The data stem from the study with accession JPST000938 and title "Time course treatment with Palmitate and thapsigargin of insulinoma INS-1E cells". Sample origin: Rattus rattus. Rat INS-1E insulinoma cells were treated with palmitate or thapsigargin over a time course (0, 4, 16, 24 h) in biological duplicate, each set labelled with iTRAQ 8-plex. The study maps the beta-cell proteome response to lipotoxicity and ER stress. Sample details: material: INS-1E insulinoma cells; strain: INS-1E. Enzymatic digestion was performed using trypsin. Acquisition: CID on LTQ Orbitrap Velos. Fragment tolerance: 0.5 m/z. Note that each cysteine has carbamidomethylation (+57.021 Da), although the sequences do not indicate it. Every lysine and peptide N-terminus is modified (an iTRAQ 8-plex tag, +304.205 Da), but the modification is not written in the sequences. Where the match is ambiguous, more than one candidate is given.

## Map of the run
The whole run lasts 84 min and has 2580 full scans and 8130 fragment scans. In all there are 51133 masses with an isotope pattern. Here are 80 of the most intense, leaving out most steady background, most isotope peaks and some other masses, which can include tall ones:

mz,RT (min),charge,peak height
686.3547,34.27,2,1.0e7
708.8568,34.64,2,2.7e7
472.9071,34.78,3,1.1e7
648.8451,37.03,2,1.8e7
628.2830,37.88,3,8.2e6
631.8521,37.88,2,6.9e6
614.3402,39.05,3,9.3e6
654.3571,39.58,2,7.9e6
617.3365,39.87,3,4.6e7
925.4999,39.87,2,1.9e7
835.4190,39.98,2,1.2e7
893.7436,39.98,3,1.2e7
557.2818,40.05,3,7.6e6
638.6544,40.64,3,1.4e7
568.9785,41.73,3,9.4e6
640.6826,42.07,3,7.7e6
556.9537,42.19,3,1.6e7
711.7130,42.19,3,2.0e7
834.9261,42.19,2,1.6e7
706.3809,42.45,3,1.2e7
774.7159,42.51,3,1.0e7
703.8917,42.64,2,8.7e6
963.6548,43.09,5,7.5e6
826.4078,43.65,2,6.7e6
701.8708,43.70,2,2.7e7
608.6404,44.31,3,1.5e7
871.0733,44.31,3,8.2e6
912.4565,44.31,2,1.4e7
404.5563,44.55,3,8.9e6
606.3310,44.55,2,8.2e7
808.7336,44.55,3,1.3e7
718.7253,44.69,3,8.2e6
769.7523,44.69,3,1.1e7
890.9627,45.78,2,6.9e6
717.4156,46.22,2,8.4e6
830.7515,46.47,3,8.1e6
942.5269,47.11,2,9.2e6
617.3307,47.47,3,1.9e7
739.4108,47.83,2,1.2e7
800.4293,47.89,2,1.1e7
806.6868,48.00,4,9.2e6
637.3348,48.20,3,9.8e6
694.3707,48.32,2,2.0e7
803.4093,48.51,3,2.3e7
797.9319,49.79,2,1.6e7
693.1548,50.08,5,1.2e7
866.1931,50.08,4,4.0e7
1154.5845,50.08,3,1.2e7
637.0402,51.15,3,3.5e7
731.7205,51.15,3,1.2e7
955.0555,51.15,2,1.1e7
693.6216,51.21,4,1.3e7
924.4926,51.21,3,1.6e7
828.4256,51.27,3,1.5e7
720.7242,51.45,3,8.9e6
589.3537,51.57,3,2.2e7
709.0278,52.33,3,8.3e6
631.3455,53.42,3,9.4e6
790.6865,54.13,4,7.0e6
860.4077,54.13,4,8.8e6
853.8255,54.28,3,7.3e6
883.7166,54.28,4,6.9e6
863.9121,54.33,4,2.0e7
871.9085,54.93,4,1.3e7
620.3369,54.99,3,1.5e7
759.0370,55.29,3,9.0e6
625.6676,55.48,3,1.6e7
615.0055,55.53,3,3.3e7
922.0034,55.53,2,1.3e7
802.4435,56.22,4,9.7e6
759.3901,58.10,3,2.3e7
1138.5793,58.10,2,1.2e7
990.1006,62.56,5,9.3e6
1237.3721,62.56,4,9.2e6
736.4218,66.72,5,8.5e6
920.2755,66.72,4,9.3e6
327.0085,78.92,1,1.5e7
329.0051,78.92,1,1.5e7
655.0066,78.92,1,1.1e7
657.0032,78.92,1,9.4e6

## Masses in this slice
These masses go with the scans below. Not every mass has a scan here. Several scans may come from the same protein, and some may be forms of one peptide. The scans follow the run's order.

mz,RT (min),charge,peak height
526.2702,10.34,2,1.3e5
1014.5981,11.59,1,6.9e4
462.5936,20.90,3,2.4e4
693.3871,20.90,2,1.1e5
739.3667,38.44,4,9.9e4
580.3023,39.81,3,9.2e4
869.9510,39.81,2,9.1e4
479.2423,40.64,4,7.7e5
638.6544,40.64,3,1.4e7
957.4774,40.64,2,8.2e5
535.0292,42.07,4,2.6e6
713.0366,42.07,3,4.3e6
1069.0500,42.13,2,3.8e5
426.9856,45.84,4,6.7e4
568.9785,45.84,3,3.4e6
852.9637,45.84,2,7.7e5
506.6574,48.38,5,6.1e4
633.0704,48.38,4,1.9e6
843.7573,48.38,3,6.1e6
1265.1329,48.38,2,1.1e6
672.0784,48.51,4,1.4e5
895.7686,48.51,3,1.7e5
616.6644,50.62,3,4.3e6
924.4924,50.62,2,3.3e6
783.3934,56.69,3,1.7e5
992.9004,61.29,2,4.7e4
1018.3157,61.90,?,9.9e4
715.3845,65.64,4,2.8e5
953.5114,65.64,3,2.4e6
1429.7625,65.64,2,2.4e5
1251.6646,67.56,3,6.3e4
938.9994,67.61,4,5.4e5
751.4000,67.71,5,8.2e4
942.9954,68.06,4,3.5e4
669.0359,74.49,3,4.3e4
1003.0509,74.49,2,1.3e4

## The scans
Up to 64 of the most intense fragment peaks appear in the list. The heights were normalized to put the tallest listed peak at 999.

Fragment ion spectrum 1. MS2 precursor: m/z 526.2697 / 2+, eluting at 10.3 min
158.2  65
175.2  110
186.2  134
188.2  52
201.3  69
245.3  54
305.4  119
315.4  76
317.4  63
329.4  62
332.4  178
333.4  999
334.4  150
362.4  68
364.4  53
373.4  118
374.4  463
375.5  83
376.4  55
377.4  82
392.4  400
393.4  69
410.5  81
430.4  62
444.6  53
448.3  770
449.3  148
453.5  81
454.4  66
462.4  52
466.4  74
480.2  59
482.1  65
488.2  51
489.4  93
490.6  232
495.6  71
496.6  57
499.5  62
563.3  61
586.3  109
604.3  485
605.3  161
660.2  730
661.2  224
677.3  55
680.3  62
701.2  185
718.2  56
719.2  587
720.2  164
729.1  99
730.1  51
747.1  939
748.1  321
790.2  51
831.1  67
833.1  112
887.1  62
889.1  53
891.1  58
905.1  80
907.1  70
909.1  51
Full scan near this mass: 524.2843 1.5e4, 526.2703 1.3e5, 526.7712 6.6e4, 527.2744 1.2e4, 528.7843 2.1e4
Ranked matches:
* SPDDASR, very high
Source protein: Alpha-enolase (Eno1, P04764, Rattus norvegicus)
Peaks accounted for: 158.2 is y1-17 | 175.2 is y1 | 245.3 is y2-17 | 333.4 is y3 | 364.4 is a1 | 392.4 is b1 | 393.4 is b1 M+1 | 430.4 is y4-18 | 448.3 is y4 | 449.3 is y4 M+1 | 489.4 is b2 | 563.3 is y5 | 586.3 is b3-18 | 604.3 is b3 | 605.3 is b3 M+1 | 660.2 is y6 | 661.2 is y6 M+1 | 719.2 is b4 | 720.2 is b4 M+1

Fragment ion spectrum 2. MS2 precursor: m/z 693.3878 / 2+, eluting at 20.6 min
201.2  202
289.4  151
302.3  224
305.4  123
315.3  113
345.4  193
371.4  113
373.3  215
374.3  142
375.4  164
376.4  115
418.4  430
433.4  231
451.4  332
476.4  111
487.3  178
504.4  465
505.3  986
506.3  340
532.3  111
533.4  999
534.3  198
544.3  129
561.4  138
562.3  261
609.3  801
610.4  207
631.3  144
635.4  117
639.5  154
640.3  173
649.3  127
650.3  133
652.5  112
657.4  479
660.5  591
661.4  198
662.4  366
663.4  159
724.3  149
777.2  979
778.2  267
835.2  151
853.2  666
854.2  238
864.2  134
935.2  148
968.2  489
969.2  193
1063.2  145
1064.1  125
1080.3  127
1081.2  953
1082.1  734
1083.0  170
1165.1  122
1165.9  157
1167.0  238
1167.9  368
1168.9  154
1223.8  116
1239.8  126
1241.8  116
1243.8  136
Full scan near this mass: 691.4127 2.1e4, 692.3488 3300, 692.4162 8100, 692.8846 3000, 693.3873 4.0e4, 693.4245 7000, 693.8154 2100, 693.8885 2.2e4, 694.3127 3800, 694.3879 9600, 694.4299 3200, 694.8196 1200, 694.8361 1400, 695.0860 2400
Ranked matches:
* LDEDSAK, high
Source protein: Liprin-alpha-3 (Ppfia3, Q91Z79, Rattus norvegicus)
Peaks accounted for: 418.4 is b1 | 433.4 is y1-18 | 451.4 is y1 | 504.4 is y2-18 | 505.3 is a2 | 533.4 is b2 | 534.3 is b2 M+1 | 609.3 is y3 | 610.4 is y3 M+1 | 662.4 is b3 | 663.4 is b3 M+1 | 724.3 is y4 | 777.2 is b4 | 778.2 is b4 M+1 | 853.2 is y5 | 854.2 is y5 M+1 | 968.2 is y6 | 969.2 is y6 M+1

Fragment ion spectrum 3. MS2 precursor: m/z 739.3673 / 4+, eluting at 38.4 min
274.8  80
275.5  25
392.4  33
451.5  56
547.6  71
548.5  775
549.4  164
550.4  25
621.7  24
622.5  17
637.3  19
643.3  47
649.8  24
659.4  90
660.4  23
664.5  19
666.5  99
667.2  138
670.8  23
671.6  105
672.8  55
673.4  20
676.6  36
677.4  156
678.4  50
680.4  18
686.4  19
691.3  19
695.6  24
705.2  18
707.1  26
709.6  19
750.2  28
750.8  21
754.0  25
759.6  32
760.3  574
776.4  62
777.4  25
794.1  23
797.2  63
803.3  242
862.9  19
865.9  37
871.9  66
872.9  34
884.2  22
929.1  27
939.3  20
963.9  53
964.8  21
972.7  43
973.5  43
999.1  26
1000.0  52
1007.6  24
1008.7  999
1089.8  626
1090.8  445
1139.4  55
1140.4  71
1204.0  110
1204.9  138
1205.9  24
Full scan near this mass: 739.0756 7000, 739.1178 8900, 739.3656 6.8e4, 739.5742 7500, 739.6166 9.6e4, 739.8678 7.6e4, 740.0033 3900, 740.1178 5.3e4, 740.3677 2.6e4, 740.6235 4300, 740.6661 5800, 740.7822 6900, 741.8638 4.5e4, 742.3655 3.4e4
Ranked matches:
* QETFDSETQESRDSAYVEPK, high
Source protein: Voltage-dependent L-type calcium channel subunit beta-2 (Cacnb2, Q8VGC3, Rattus norvegicus)
Peaks accounted for: 274.8 is y2^2+ | 451.5 is y1 | 548.5 is y2 | 549.4 is y2 M+1 | 659.4 is y3-18 | 671.6 is y15-18^3+ | 677.4 is y3 | 678.4 is y3 M+1 | 776.4 is y4 | 777.4 is y4 M+1 | 794.1 is b11^2+ | 871.9 is b12^2+ | 1008.7 is b15^2+ | 1089.8 is b16^2+ | 1204.0 is b18^2+

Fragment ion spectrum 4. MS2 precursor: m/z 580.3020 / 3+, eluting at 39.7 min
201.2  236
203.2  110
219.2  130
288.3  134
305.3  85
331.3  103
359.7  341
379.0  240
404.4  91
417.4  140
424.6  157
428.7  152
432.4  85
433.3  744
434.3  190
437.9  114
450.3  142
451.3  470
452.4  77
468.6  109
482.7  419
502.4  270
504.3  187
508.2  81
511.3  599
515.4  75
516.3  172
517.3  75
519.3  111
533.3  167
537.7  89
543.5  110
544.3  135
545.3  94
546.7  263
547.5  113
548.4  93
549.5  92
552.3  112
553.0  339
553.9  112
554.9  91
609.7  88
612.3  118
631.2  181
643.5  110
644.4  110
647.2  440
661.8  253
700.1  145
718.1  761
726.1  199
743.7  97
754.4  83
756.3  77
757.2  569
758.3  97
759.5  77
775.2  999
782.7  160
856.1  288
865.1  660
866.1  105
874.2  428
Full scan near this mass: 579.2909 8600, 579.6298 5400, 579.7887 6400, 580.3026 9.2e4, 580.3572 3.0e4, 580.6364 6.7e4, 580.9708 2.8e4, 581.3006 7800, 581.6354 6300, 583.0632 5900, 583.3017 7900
Ranked matches:
* EVNAM(ox)VGSDVELR, very high
Source protein: Inducible T-cell co-stimulator ligand (Icoslg, F1LVL2, Rattus norvegicus)
Peaks accounted for: 359.7 is y6^2+ | 437.9 is y8^2+ | 482.7 is b6^2+ | 511.3 is y9^2+ or b7^2+ | 516.3 is y4 | 517.3 is y4 M+1 | 533.3 is b2 | 546.7 is y10^2+ | 612.3 is b9^2+ | 631.2 is y5 | 647.2 is b3 | 661.8 is b10^2+ | 718.1 is y6 or b4 | 775.2 is y7 | 782.7 is b12^2+ | 865.1 is b5 | 866.1 is b5 M+1 | 874.2 is y8

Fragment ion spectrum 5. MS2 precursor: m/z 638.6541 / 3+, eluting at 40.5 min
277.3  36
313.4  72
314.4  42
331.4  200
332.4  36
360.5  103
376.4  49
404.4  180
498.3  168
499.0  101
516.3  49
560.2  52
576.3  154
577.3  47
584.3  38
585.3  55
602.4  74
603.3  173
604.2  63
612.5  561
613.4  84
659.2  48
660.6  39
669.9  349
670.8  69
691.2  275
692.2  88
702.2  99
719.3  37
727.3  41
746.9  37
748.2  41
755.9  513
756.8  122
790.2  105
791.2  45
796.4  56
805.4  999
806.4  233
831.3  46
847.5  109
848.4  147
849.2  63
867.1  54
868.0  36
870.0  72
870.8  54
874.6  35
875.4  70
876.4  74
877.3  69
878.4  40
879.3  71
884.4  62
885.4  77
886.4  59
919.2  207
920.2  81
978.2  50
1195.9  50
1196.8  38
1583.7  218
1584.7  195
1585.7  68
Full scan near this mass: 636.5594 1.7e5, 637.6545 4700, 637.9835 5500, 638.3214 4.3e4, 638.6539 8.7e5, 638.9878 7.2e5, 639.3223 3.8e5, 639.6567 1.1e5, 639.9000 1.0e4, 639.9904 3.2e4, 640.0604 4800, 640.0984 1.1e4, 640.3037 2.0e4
Ranked matches:
* VGDDVEFEVSSDRR, very high
Source protein: Cold shock domain-containing protein E1 (Csde1, P18395, Rattus norvegicus)
Peaks accounted for: 331.4 is y2 | 360.5 is y6^2+ | 376.4 is a1 | 404.4 is b1 | 498.3 is y8^2+ | 516.3 is y4-17 | 576.3 is b3 | 577.3 is b3 M+1 | 602.4 is y5-18 | 603.3 is y5-17 or y10-18^2+ | 612.5 is y10^2+ | 669.9 is y11^2+ | 691.2 is b4 or b10^2+ | 702.2 is y6-17 | 719.3 is y6 | 727.3 is y12^2+ | 746.9 is y13-18^2+ | 755.9 is y13^2+ | 790.2 is b5 | 791.2 is b5 M+1 | 848.4 is y7 | 1583.7 is b12 | 1584.7 is b12 M+1

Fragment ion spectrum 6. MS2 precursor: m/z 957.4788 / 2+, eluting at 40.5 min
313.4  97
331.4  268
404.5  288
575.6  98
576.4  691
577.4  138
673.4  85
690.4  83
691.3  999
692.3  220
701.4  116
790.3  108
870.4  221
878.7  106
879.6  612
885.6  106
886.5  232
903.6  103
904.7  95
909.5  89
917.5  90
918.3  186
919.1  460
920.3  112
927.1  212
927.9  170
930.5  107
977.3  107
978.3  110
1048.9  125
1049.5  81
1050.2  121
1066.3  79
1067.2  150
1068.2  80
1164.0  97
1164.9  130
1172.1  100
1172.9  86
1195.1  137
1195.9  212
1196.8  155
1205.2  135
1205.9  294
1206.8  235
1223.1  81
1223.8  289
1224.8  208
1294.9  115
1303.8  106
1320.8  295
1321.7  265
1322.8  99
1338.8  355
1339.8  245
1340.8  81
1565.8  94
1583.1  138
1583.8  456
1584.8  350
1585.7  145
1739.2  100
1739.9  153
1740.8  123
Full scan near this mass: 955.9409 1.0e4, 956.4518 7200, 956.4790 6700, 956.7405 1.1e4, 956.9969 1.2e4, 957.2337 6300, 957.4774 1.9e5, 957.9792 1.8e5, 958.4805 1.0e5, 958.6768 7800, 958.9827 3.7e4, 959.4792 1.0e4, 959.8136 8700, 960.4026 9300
The same neutral mass as scan 5, at another charge and at about the same time. Shared peaks include scan 5's b1, b3, b5, b12 and y2.
Ranked matches:
* VGDDVEFEVSSDRR, very high
Source protein: Cold shock domain-containing protein E1 (Csde1, P18395, Rattus norvegicus)
Peaks accounted for: 313.4 is y2-18 | 331.4 is y2 | 404.5 is b1 | 576.4 is b3 | 577.4 is b3 M+1 | 673.4 is b4-18 | 691.3 is b4 | 692.3 is b4 M+1 | 790.3 is b5 | 1195.9 is b8 | 1196.8 is b8 M+1 | 1223.8 is y10 | 1224.8 is y10 M+1 | 1294.9 is b9 | 1320.8 is y11-18 | 1321.7 is y11-18 M+1 | 1338.8 is y11 | 1339.8 is y11 M+1 | 1565.8 is b12-18 | 1583.8 is b12 | 1584.8 is b12 M+1 | 1739.9 is b13 | 1740.8 is b13 M+1

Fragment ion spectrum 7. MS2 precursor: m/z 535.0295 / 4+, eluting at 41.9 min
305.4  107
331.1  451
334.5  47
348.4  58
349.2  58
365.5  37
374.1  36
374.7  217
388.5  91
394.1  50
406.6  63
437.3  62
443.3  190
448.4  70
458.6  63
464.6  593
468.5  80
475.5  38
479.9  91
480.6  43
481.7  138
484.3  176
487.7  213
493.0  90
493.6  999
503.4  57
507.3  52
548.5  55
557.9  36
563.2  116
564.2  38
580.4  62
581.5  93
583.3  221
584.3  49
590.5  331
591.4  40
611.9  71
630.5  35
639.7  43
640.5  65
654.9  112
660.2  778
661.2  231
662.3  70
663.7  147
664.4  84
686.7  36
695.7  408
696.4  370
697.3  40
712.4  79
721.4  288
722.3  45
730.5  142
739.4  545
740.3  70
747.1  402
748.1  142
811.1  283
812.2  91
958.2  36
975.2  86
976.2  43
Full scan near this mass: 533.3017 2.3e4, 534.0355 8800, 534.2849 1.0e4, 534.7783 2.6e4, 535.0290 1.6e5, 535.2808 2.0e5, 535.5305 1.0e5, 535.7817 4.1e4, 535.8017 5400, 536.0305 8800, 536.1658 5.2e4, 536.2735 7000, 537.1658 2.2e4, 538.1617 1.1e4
Ranked matches:
* YDLDFKSPDDASR, very high
Source protein: Alpha-enolase (Eno1, P04764, Rattus norvegicus)
Peaks accounted for: 331.1 is y6^2+ | 374.1 is y7^2+ | 479.9 is b5^2+ | 563.2 is y5 | 564.2 is y5 M+1 | 581.5 is y8-18^2+ | 583.3 is b2 | 584.3 is b2 M+1 | 590.5 is y8^2+ | 654.9 is y9-18^2+ | 660.2 is y6 | 661.2 is y6 M+1 | 663.7 is y9^2+ | 695.7 is b6^2+ | 696.4 is b3 | 697.3 is b3 M+1 | 721.4 is y10^2+ | 730.5 is b7-18^2+ | 739.4 is b7^2+

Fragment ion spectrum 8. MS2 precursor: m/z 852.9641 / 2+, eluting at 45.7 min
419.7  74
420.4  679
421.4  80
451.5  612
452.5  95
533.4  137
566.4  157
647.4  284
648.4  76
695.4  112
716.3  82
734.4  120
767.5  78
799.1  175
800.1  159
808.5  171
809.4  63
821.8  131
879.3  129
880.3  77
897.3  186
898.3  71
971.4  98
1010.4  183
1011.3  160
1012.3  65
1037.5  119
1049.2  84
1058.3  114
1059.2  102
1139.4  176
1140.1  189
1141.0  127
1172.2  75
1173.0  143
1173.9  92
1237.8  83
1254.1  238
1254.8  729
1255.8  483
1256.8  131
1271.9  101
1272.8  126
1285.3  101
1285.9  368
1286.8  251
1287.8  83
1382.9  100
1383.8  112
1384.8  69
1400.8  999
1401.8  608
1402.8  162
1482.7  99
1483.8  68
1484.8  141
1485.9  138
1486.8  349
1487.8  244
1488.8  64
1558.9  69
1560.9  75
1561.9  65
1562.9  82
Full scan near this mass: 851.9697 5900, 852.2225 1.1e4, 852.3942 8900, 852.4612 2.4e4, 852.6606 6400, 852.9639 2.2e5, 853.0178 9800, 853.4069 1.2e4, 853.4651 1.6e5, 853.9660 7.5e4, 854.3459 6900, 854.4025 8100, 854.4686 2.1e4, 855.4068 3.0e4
Ranked matches:
* DLNSYLEDK, very high
Source protein: Eukaryotic translation elongation factor 1 epsilon 1 (Eef1e1, A0A8I6A4G8, Rattus norvegicus)
Peaks accounted for: 420.4 is b1 | 421.4 is b1 M+1 | 451.5 is y1 | 452.5 is y1 M+1 | 533.4 is b2 | 566.4 is y2 | 647.4 is b3 | 648.4 is b3 M+1 | 695.4 is y3 | 734.4 is b4 | 808.5 is y4 | 809.4 is y4 M+1 | 897.3 is b5 | 898.3 is b5 M+1 | 971.4 is y5 | 1237.8 is b8-17 | 1254.8 is b8 | 1255.8 is b8 M+1 | 1285.9 is y8 | 1286.8 is y8 M+1

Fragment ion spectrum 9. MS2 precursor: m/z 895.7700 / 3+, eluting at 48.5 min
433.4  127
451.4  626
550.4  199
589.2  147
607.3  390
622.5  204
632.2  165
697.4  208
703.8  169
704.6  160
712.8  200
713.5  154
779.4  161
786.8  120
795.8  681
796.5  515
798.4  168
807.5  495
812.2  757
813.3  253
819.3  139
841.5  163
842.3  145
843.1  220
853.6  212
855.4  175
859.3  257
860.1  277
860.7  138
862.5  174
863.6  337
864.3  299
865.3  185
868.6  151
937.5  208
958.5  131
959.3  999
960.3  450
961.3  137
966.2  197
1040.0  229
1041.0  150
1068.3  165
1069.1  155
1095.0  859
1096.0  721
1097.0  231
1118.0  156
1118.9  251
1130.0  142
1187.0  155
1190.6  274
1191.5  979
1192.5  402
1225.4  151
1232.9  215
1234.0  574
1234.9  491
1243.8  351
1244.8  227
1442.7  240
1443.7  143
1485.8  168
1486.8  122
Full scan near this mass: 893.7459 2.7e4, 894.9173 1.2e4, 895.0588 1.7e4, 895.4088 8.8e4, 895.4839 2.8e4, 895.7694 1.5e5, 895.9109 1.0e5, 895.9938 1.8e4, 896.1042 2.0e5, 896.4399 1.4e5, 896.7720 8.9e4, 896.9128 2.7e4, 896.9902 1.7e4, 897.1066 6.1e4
Ranked matches:
* GASSPDM(ox)EPSYGGGLFDM(ox)VK, very high
Source protein: Auxilin (Dnajc6, A0A8I6AMT9, Rattus norvegicus)
Peaks accounted for: 433.4 is b2 or y1-18 | 451.4 is y1 | 550.4 is y2 | 589.2 is b4-18 | 607.3 is b4 | 622.5 is y9^2+ | 697.4 is y3 | 703.8 is y10^2+ | 795.8 is y12^2+ | 798.4 is b14-18^2+ | 807.5 is b14^2+ | 812.2 is y4 | 813.3 is y4 M+1 | 819.3 is b6 | 860.7 is y13^2+ | 863.6 is b15^2+ | 937.5 is b16^2+ | 959.3 is y5 | 960.3 is y5 M+1 | 966.2 is b7 | 1040.0 is y16^2+ | 1068.3 is b18^2+ | 1118.0 is b19^2+ or y18-18^2+ | 1243.8 is y9 | 1244.8 is y9 M+1 | 1442.7 is b11 | 1443.7 is b11 M+1

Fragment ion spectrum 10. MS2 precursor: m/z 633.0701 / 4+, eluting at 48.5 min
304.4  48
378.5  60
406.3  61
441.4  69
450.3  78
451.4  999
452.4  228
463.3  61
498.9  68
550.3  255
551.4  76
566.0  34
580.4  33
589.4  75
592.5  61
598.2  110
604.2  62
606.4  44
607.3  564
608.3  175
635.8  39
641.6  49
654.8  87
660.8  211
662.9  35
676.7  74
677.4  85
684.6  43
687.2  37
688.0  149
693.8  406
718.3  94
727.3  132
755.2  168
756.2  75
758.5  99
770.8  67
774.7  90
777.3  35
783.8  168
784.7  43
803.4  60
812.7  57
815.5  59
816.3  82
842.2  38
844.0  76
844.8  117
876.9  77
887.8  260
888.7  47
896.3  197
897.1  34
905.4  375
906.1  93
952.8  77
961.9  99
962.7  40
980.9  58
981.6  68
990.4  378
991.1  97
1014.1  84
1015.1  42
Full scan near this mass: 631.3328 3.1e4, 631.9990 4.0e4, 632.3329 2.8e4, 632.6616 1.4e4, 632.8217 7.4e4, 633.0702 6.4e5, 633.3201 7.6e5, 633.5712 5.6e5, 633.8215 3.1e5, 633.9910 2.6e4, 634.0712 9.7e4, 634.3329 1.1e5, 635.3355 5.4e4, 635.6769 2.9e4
Ranked matches:
* TGYESGDYEM(ox)LGEGLGVK, very high
Source protein: Dynactin subunit 2 (Dctn2, Q6AYH5, Rattus norvegicus)
Peaks accounted for: 406.3 is b1 | 451.4 is y1 | 452.4 is y1 M+1 | 463.3 is b2 | 550.3 is y2 | 551.4 is y2 M+1 | 598.2 is a3 | 607.3 is y3 | 718.3 is b10-18^2+ | 727.3 is b10^2+ or a4 | 755.2 is b4 | 756.2 is b4 M+1 | 758.5 is y11^2+ | 774.7 is b11-18^2+ | 777.3 is y5 | 783.8 is b11^2+ | 816.3 is y12^2+ | 842.2 is b5 | 844.8 is y13^2+ | 876.9 is b13^2+ | 887.8 is y14^2+ | 896.3 is b14-18^2+ | 905.4 is b14^2+ | 961.9 is b15^2+ | 990.4 is b16^2+

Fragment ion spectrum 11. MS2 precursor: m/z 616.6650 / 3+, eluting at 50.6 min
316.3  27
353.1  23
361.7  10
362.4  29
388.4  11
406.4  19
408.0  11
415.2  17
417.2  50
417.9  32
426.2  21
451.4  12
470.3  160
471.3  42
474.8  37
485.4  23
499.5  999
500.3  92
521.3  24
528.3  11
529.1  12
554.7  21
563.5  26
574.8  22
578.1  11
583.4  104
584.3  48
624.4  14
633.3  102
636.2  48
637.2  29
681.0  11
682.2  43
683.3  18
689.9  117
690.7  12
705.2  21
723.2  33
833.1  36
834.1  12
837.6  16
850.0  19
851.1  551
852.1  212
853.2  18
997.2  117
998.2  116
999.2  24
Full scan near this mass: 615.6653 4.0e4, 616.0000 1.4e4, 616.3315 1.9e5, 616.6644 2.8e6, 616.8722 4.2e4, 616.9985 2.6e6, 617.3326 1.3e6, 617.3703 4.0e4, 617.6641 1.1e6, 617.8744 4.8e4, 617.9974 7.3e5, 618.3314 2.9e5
Ranked matches:
* TDDSQPW(diox)VLPVVR, high
Source protein: Aspartate aminotransferase, cytoplasmic (Got1, P13221, Rattus norvegicus)
Peaks accounted for: 470.3 is y4 | 471.3 is y4 M+1 | 474.8 is b6^2+ | 499.5 is y8^2+ | 521.3 is b2 | 563.5 is y9^2+ | 574.8 is b7-18^2+ | 583.4 is y5 | 584.3 is y5 M+1 | 633.3 is b8^2+ | 636.2 is b3 | 682.2 is y6 | 683.3 is y6 M+1 | 689.9 is b9^2+ | 705.2 is b4-18 | 723.2 is b4 | 851.1 is b5 | 852.1 is b5 M+1 | 997.2 is y8

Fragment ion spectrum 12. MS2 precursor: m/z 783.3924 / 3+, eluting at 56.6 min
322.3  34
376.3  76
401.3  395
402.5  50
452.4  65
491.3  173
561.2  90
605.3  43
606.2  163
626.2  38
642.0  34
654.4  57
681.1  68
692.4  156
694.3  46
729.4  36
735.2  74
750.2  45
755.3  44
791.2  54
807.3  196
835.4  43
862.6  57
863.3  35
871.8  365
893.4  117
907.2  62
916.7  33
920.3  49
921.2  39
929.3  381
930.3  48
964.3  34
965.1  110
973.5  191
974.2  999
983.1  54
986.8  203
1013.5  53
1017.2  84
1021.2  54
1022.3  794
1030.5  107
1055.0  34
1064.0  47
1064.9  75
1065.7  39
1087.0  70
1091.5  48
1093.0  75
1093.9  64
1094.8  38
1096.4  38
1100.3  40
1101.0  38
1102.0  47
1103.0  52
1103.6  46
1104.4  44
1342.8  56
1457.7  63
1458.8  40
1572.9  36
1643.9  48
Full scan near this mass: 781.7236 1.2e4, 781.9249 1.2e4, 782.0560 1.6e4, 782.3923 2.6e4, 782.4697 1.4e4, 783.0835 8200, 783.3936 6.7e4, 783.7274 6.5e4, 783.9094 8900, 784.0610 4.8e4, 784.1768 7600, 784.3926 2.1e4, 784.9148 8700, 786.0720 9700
Ranked matches:
* ADDETETTFSRFQDLLR, very high
Source protein: Helicase with zinc finger (Helz, A0A8I6AMR5, Rattus norvegicus)
Peaks accounted for: 376.3 is b1 | 401.3 is y3 | 402.5 is y3 M+1 | 491.3 is b2 | 606.2 is b3 | 642.0 is y10^2+ | 692.4 is y11^2+ or b10-18^2+ | 735.2 is b4 | 807.3 is y13^2+ | 871.8 is y14^2+ | 929.3 is y15^2+ | 965.1 is b6 or b14-18^2+ | 974.2 is b14^2+ | 986.8 is y16^2+ | 1022.3 is b15-18^2+

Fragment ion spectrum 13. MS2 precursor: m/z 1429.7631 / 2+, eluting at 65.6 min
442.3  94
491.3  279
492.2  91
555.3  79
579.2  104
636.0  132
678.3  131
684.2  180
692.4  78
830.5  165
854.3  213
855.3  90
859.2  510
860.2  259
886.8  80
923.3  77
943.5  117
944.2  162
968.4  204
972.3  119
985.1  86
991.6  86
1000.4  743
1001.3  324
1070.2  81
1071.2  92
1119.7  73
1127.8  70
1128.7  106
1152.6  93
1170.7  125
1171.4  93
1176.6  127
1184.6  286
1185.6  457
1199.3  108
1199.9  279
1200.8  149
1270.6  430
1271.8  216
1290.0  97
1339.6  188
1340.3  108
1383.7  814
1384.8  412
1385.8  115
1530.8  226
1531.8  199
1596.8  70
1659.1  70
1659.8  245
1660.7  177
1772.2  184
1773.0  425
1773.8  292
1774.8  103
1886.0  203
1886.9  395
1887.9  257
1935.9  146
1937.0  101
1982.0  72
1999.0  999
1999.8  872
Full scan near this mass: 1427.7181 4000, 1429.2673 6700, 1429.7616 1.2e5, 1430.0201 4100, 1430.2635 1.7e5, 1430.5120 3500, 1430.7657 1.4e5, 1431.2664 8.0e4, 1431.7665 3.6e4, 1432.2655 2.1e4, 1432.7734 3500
Ranked matches:
* HLEGLSEEAIM(ox)ELNLPTGIPIVY, very high
Source protein: Phosphoglycerate mutase 1 (Pgam1, P25113, Rattus norvegicus)
Peaks accounted for: 442.3 is b1 | 491.3 is y4 | 492.2 is y4 M+1 | 555.3 is b2 | 684.2 is b3 | 830.5 is b12^2+ | 854.3 is b5 | 855.3 is b5 M+1 | 859.2 is y8 | 860.2 is y8 M+1 | 923.3 is b6-18 | 944.2 is b14^2+ | 1000.4 is b15^2+ | 1184.6 is b19^2+ | 1270.6 is b9 | 1271.8 is b9 M+1 | 1383.7 is b10 | 1384.8 is b10 M+1 | 1530.8 is b11 | 1531.8 is b11 M+1 | 1659.8 is b12 or y15 | 1773.0 is b13 | 1773.8 is b13 M+1 | 1886.9 is b14 | 1887.9 is b14 M+1 | 1982.0 is b15-18

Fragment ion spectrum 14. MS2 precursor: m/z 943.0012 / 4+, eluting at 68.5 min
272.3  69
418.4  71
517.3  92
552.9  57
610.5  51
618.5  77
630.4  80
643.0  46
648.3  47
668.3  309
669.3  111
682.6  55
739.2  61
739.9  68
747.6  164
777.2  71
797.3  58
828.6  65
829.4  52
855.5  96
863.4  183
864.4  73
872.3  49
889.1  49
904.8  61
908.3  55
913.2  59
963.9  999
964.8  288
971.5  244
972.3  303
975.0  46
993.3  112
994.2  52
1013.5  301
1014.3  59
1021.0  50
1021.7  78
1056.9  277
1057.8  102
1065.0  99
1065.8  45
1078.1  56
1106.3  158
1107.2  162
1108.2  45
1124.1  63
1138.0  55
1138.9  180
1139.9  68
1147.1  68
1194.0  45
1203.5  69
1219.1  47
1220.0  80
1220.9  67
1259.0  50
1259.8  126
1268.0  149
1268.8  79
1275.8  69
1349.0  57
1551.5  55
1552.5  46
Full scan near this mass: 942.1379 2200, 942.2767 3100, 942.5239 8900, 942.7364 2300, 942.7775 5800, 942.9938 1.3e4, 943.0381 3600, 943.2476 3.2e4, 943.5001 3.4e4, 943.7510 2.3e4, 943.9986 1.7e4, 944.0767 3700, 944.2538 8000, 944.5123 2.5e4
Ranked matches: unassigned

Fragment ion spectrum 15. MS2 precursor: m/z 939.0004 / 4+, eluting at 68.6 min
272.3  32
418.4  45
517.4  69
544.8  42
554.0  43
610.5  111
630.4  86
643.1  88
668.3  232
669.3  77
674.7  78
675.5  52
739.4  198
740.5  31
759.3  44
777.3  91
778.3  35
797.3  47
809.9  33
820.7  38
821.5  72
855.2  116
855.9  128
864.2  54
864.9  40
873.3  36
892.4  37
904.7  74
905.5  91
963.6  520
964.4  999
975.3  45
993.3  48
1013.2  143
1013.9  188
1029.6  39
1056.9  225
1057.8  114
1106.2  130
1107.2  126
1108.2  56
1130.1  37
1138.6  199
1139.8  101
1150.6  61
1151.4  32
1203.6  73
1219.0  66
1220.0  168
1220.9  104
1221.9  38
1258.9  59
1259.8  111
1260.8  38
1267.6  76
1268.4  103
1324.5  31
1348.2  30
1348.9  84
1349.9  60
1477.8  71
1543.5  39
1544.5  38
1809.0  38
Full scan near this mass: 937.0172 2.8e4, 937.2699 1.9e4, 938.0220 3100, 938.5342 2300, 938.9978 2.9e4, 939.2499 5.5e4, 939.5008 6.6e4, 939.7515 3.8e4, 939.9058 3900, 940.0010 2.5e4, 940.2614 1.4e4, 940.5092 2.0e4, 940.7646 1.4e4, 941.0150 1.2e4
Ranked matches:
* IVLFDTLLEEYSVPNKDNQEEPGLEPR, very high
Source protein: CAAX prenyl protease (Zmpste24, A6IS04, Rattus norvegicus)
Peaks accounted for: 272.3 is y2 | 418.4 is b1 | 517.4 is b2 | 610.5 is b8^2+ or y13^3+ | 630.4 is b3 | 643.1 is y14^3+ | 668.3 is y6 | 669.3 is y6 M+1 | 739.4 is b10^2+ | 777.3 is b4 | 778.3 is b4 M+1 | 797.3 is y7 | 892.4 is b5 | 964.4 is y14^2+ | 1013.9 is y15^2+ | 1056.9 is y16^2+ | 1138.6 is y17^2+ | 1150.6 is y10-18 | 1267.6 is y19^2+ | 1348.9 is b9 | 1349.9 is b9 M+1 | 1477.8 is b10 | 1543.5 is b21^2+

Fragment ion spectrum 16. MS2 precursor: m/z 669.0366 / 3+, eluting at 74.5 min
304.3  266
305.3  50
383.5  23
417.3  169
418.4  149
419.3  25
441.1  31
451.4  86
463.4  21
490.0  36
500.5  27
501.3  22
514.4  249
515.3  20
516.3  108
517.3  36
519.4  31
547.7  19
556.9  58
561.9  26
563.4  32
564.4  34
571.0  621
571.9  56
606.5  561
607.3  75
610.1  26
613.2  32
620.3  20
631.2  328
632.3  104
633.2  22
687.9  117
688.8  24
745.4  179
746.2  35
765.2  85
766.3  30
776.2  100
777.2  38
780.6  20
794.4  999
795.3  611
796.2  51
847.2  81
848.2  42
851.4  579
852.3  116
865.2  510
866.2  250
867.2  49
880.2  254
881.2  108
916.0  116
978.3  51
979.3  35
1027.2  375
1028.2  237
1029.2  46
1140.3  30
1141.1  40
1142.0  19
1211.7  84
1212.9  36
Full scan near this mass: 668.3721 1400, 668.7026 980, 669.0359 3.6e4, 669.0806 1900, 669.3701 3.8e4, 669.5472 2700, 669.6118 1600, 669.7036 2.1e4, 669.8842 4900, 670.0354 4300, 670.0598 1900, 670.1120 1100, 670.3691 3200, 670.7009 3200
Ranked matches:
* ITFVDFIAYDVLER, very high
Source protein: Glutathione S-transferase Mu 7 (Gstm7, P08009, Rattus norvegicus)
Peaks accounted for: 304.3 is y2 | 417.3 is y3 | 490.0 is y8^2+ | 514.4 is b6^2+ | 516.3 is y4 | 517.3 is y4 M+1 | 519.4 is b2 | 561.9 is b7-18^2+ | 563.4 is y9^2+ | 571.0 is b7^2+ | 606.5 is b8^2+ | 613.2 is y5-18 | 631.2 is y5 | 632.3 is y5 M+1 | 687.9 is b9^2+ | 745.4 is b10^2+ | 765.2 is b4 | 766.3 is b4 M+1 | 794.4 is y6 | 795.3 is y6 M+1 | 851.4 is b12^2+ | 865.2 is y7 | 866.2 is y7 M+1 | 880.2 is b5 | 881.2 is b5 M+1 | 916.0 is b13^2+ | 1211.7 is b8 | 1212.9 is b8 M+1

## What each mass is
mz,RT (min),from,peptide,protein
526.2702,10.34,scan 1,SPDDASR,Eno1
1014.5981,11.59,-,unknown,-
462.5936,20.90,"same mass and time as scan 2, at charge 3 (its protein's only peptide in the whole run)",LDEDSAK,Ppfia3 (rests on one peptide)
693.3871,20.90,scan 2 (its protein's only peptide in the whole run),LDEDSAK,Ppfia3 (rests on one peptide)
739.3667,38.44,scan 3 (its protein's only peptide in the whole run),QETFDSETQESRDSAYVEPK,Cacnb2 (rests on one peptide)
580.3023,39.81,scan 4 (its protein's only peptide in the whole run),EVNAM(ox)VGSDVELR,Icoslg (rests on one peptide)
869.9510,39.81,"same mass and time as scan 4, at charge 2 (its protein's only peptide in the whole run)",EVNAM(ox)VGSDVELR,Icoslg (rests on one peptide)
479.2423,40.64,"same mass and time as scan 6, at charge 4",VGDDVEFEVSSDRR,Csde1
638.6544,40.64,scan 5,VGDDVEFEVSSDRR,Csde1
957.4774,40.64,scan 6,VGDDVEFEVSSDRR,Csde1
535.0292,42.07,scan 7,YDLDFKSPDDASR,Eno1
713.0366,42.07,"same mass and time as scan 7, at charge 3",YDLDFKSPDDASR,Eno1
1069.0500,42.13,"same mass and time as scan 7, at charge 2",YDLDFKSPDDASR,Eno1
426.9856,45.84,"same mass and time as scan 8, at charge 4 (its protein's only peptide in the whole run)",DLNSYLEDK,Eef1e1 (rests on one peptide)
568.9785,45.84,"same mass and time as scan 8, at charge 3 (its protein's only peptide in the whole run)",DLNSYLEDK,Eef1e1 (rests on one peptide)
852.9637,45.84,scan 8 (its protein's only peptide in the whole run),DLNSYLEDK,Eef1e1 (rests on one peptide)
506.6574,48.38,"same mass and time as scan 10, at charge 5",TGYESGDYEM(ox)LGEGLGVK,Dctn2
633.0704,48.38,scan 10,TGYESGDYEM(ox)LGEGLGVK,Dctn2
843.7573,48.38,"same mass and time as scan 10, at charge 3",TGYESGDYEM(ox)LGEGLGVK,Dctn2
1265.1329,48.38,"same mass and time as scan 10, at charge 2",TGYESGDYEM(ox)LGEGLGVK,Dctn2
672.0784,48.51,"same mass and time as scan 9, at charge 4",GASSPDM(ox)EPSYGGGLFDM(ox)VK,Dnajc6
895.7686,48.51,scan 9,GASSPDM(ox)EPSYGGGLFDM(ox)VK,Dnajc6
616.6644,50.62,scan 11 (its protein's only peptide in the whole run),TDDSQPW(diox)VLPVVR,Got1 (rests on one peptide)
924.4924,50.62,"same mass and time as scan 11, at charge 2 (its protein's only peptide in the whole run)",TDDSQPW(diox)VLPVVR,Got1 (rests on one peptide)
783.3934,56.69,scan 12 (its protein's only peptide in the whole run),ADDETETTFSRFQDLLR,Helz (rests on one peptide)
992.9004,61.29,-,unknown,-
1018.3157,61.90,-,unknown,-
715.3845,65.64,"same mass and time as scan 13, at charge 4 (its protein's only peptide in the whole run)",HLEGLSEEAIM(ox)ELNLPTGIPIVY,Pgam1 (rests on one peptide)
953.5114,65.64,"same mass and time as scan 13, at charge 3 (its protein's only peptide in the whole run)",HLEGLSEEAIM(ox)ELNLPTGIPIVY,Pgam1 (rests on one peptide)
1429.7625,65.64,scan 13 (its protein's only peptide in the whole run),HLEGLSEEAIM(ox)ELNLPTGIPIVY,Pgam1 (rests on one peptide)
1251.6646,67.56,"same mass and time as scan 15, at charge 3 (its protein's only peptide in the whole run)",IVLFDTLLEEYSVPNKDNQEEPGLEPR,Zmpste24 (rests on one peptide)
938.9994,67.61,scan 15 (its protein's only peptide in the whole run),IVLFDTLLEEYSVPNKDNQEEPGLEPR,Zmpste24 (rests on one peptide)
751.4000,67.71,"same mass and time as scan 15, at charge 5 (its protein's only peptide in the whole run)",IVLFDTLLEEYSVPNKDNQEEPGLEPR,Zmpste24 (rests on one peptide)
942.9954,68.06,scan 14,unknown,-
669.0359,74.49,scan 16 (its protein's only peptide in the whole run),ITFVDFIAYDVLER,Gstm7 (rests on one peptide)
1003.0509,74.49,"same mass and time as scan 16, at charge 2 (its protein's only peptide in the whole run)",ITFVDFIAYDVLER,Gstm7 (rests on one peptide)

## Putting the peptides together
- Scans 1 and 7: 2 peptides of Alpha-enolase (Eno1, P04764, Rattus norvegicus). These scans cover residues 257-269 of its 434 residues.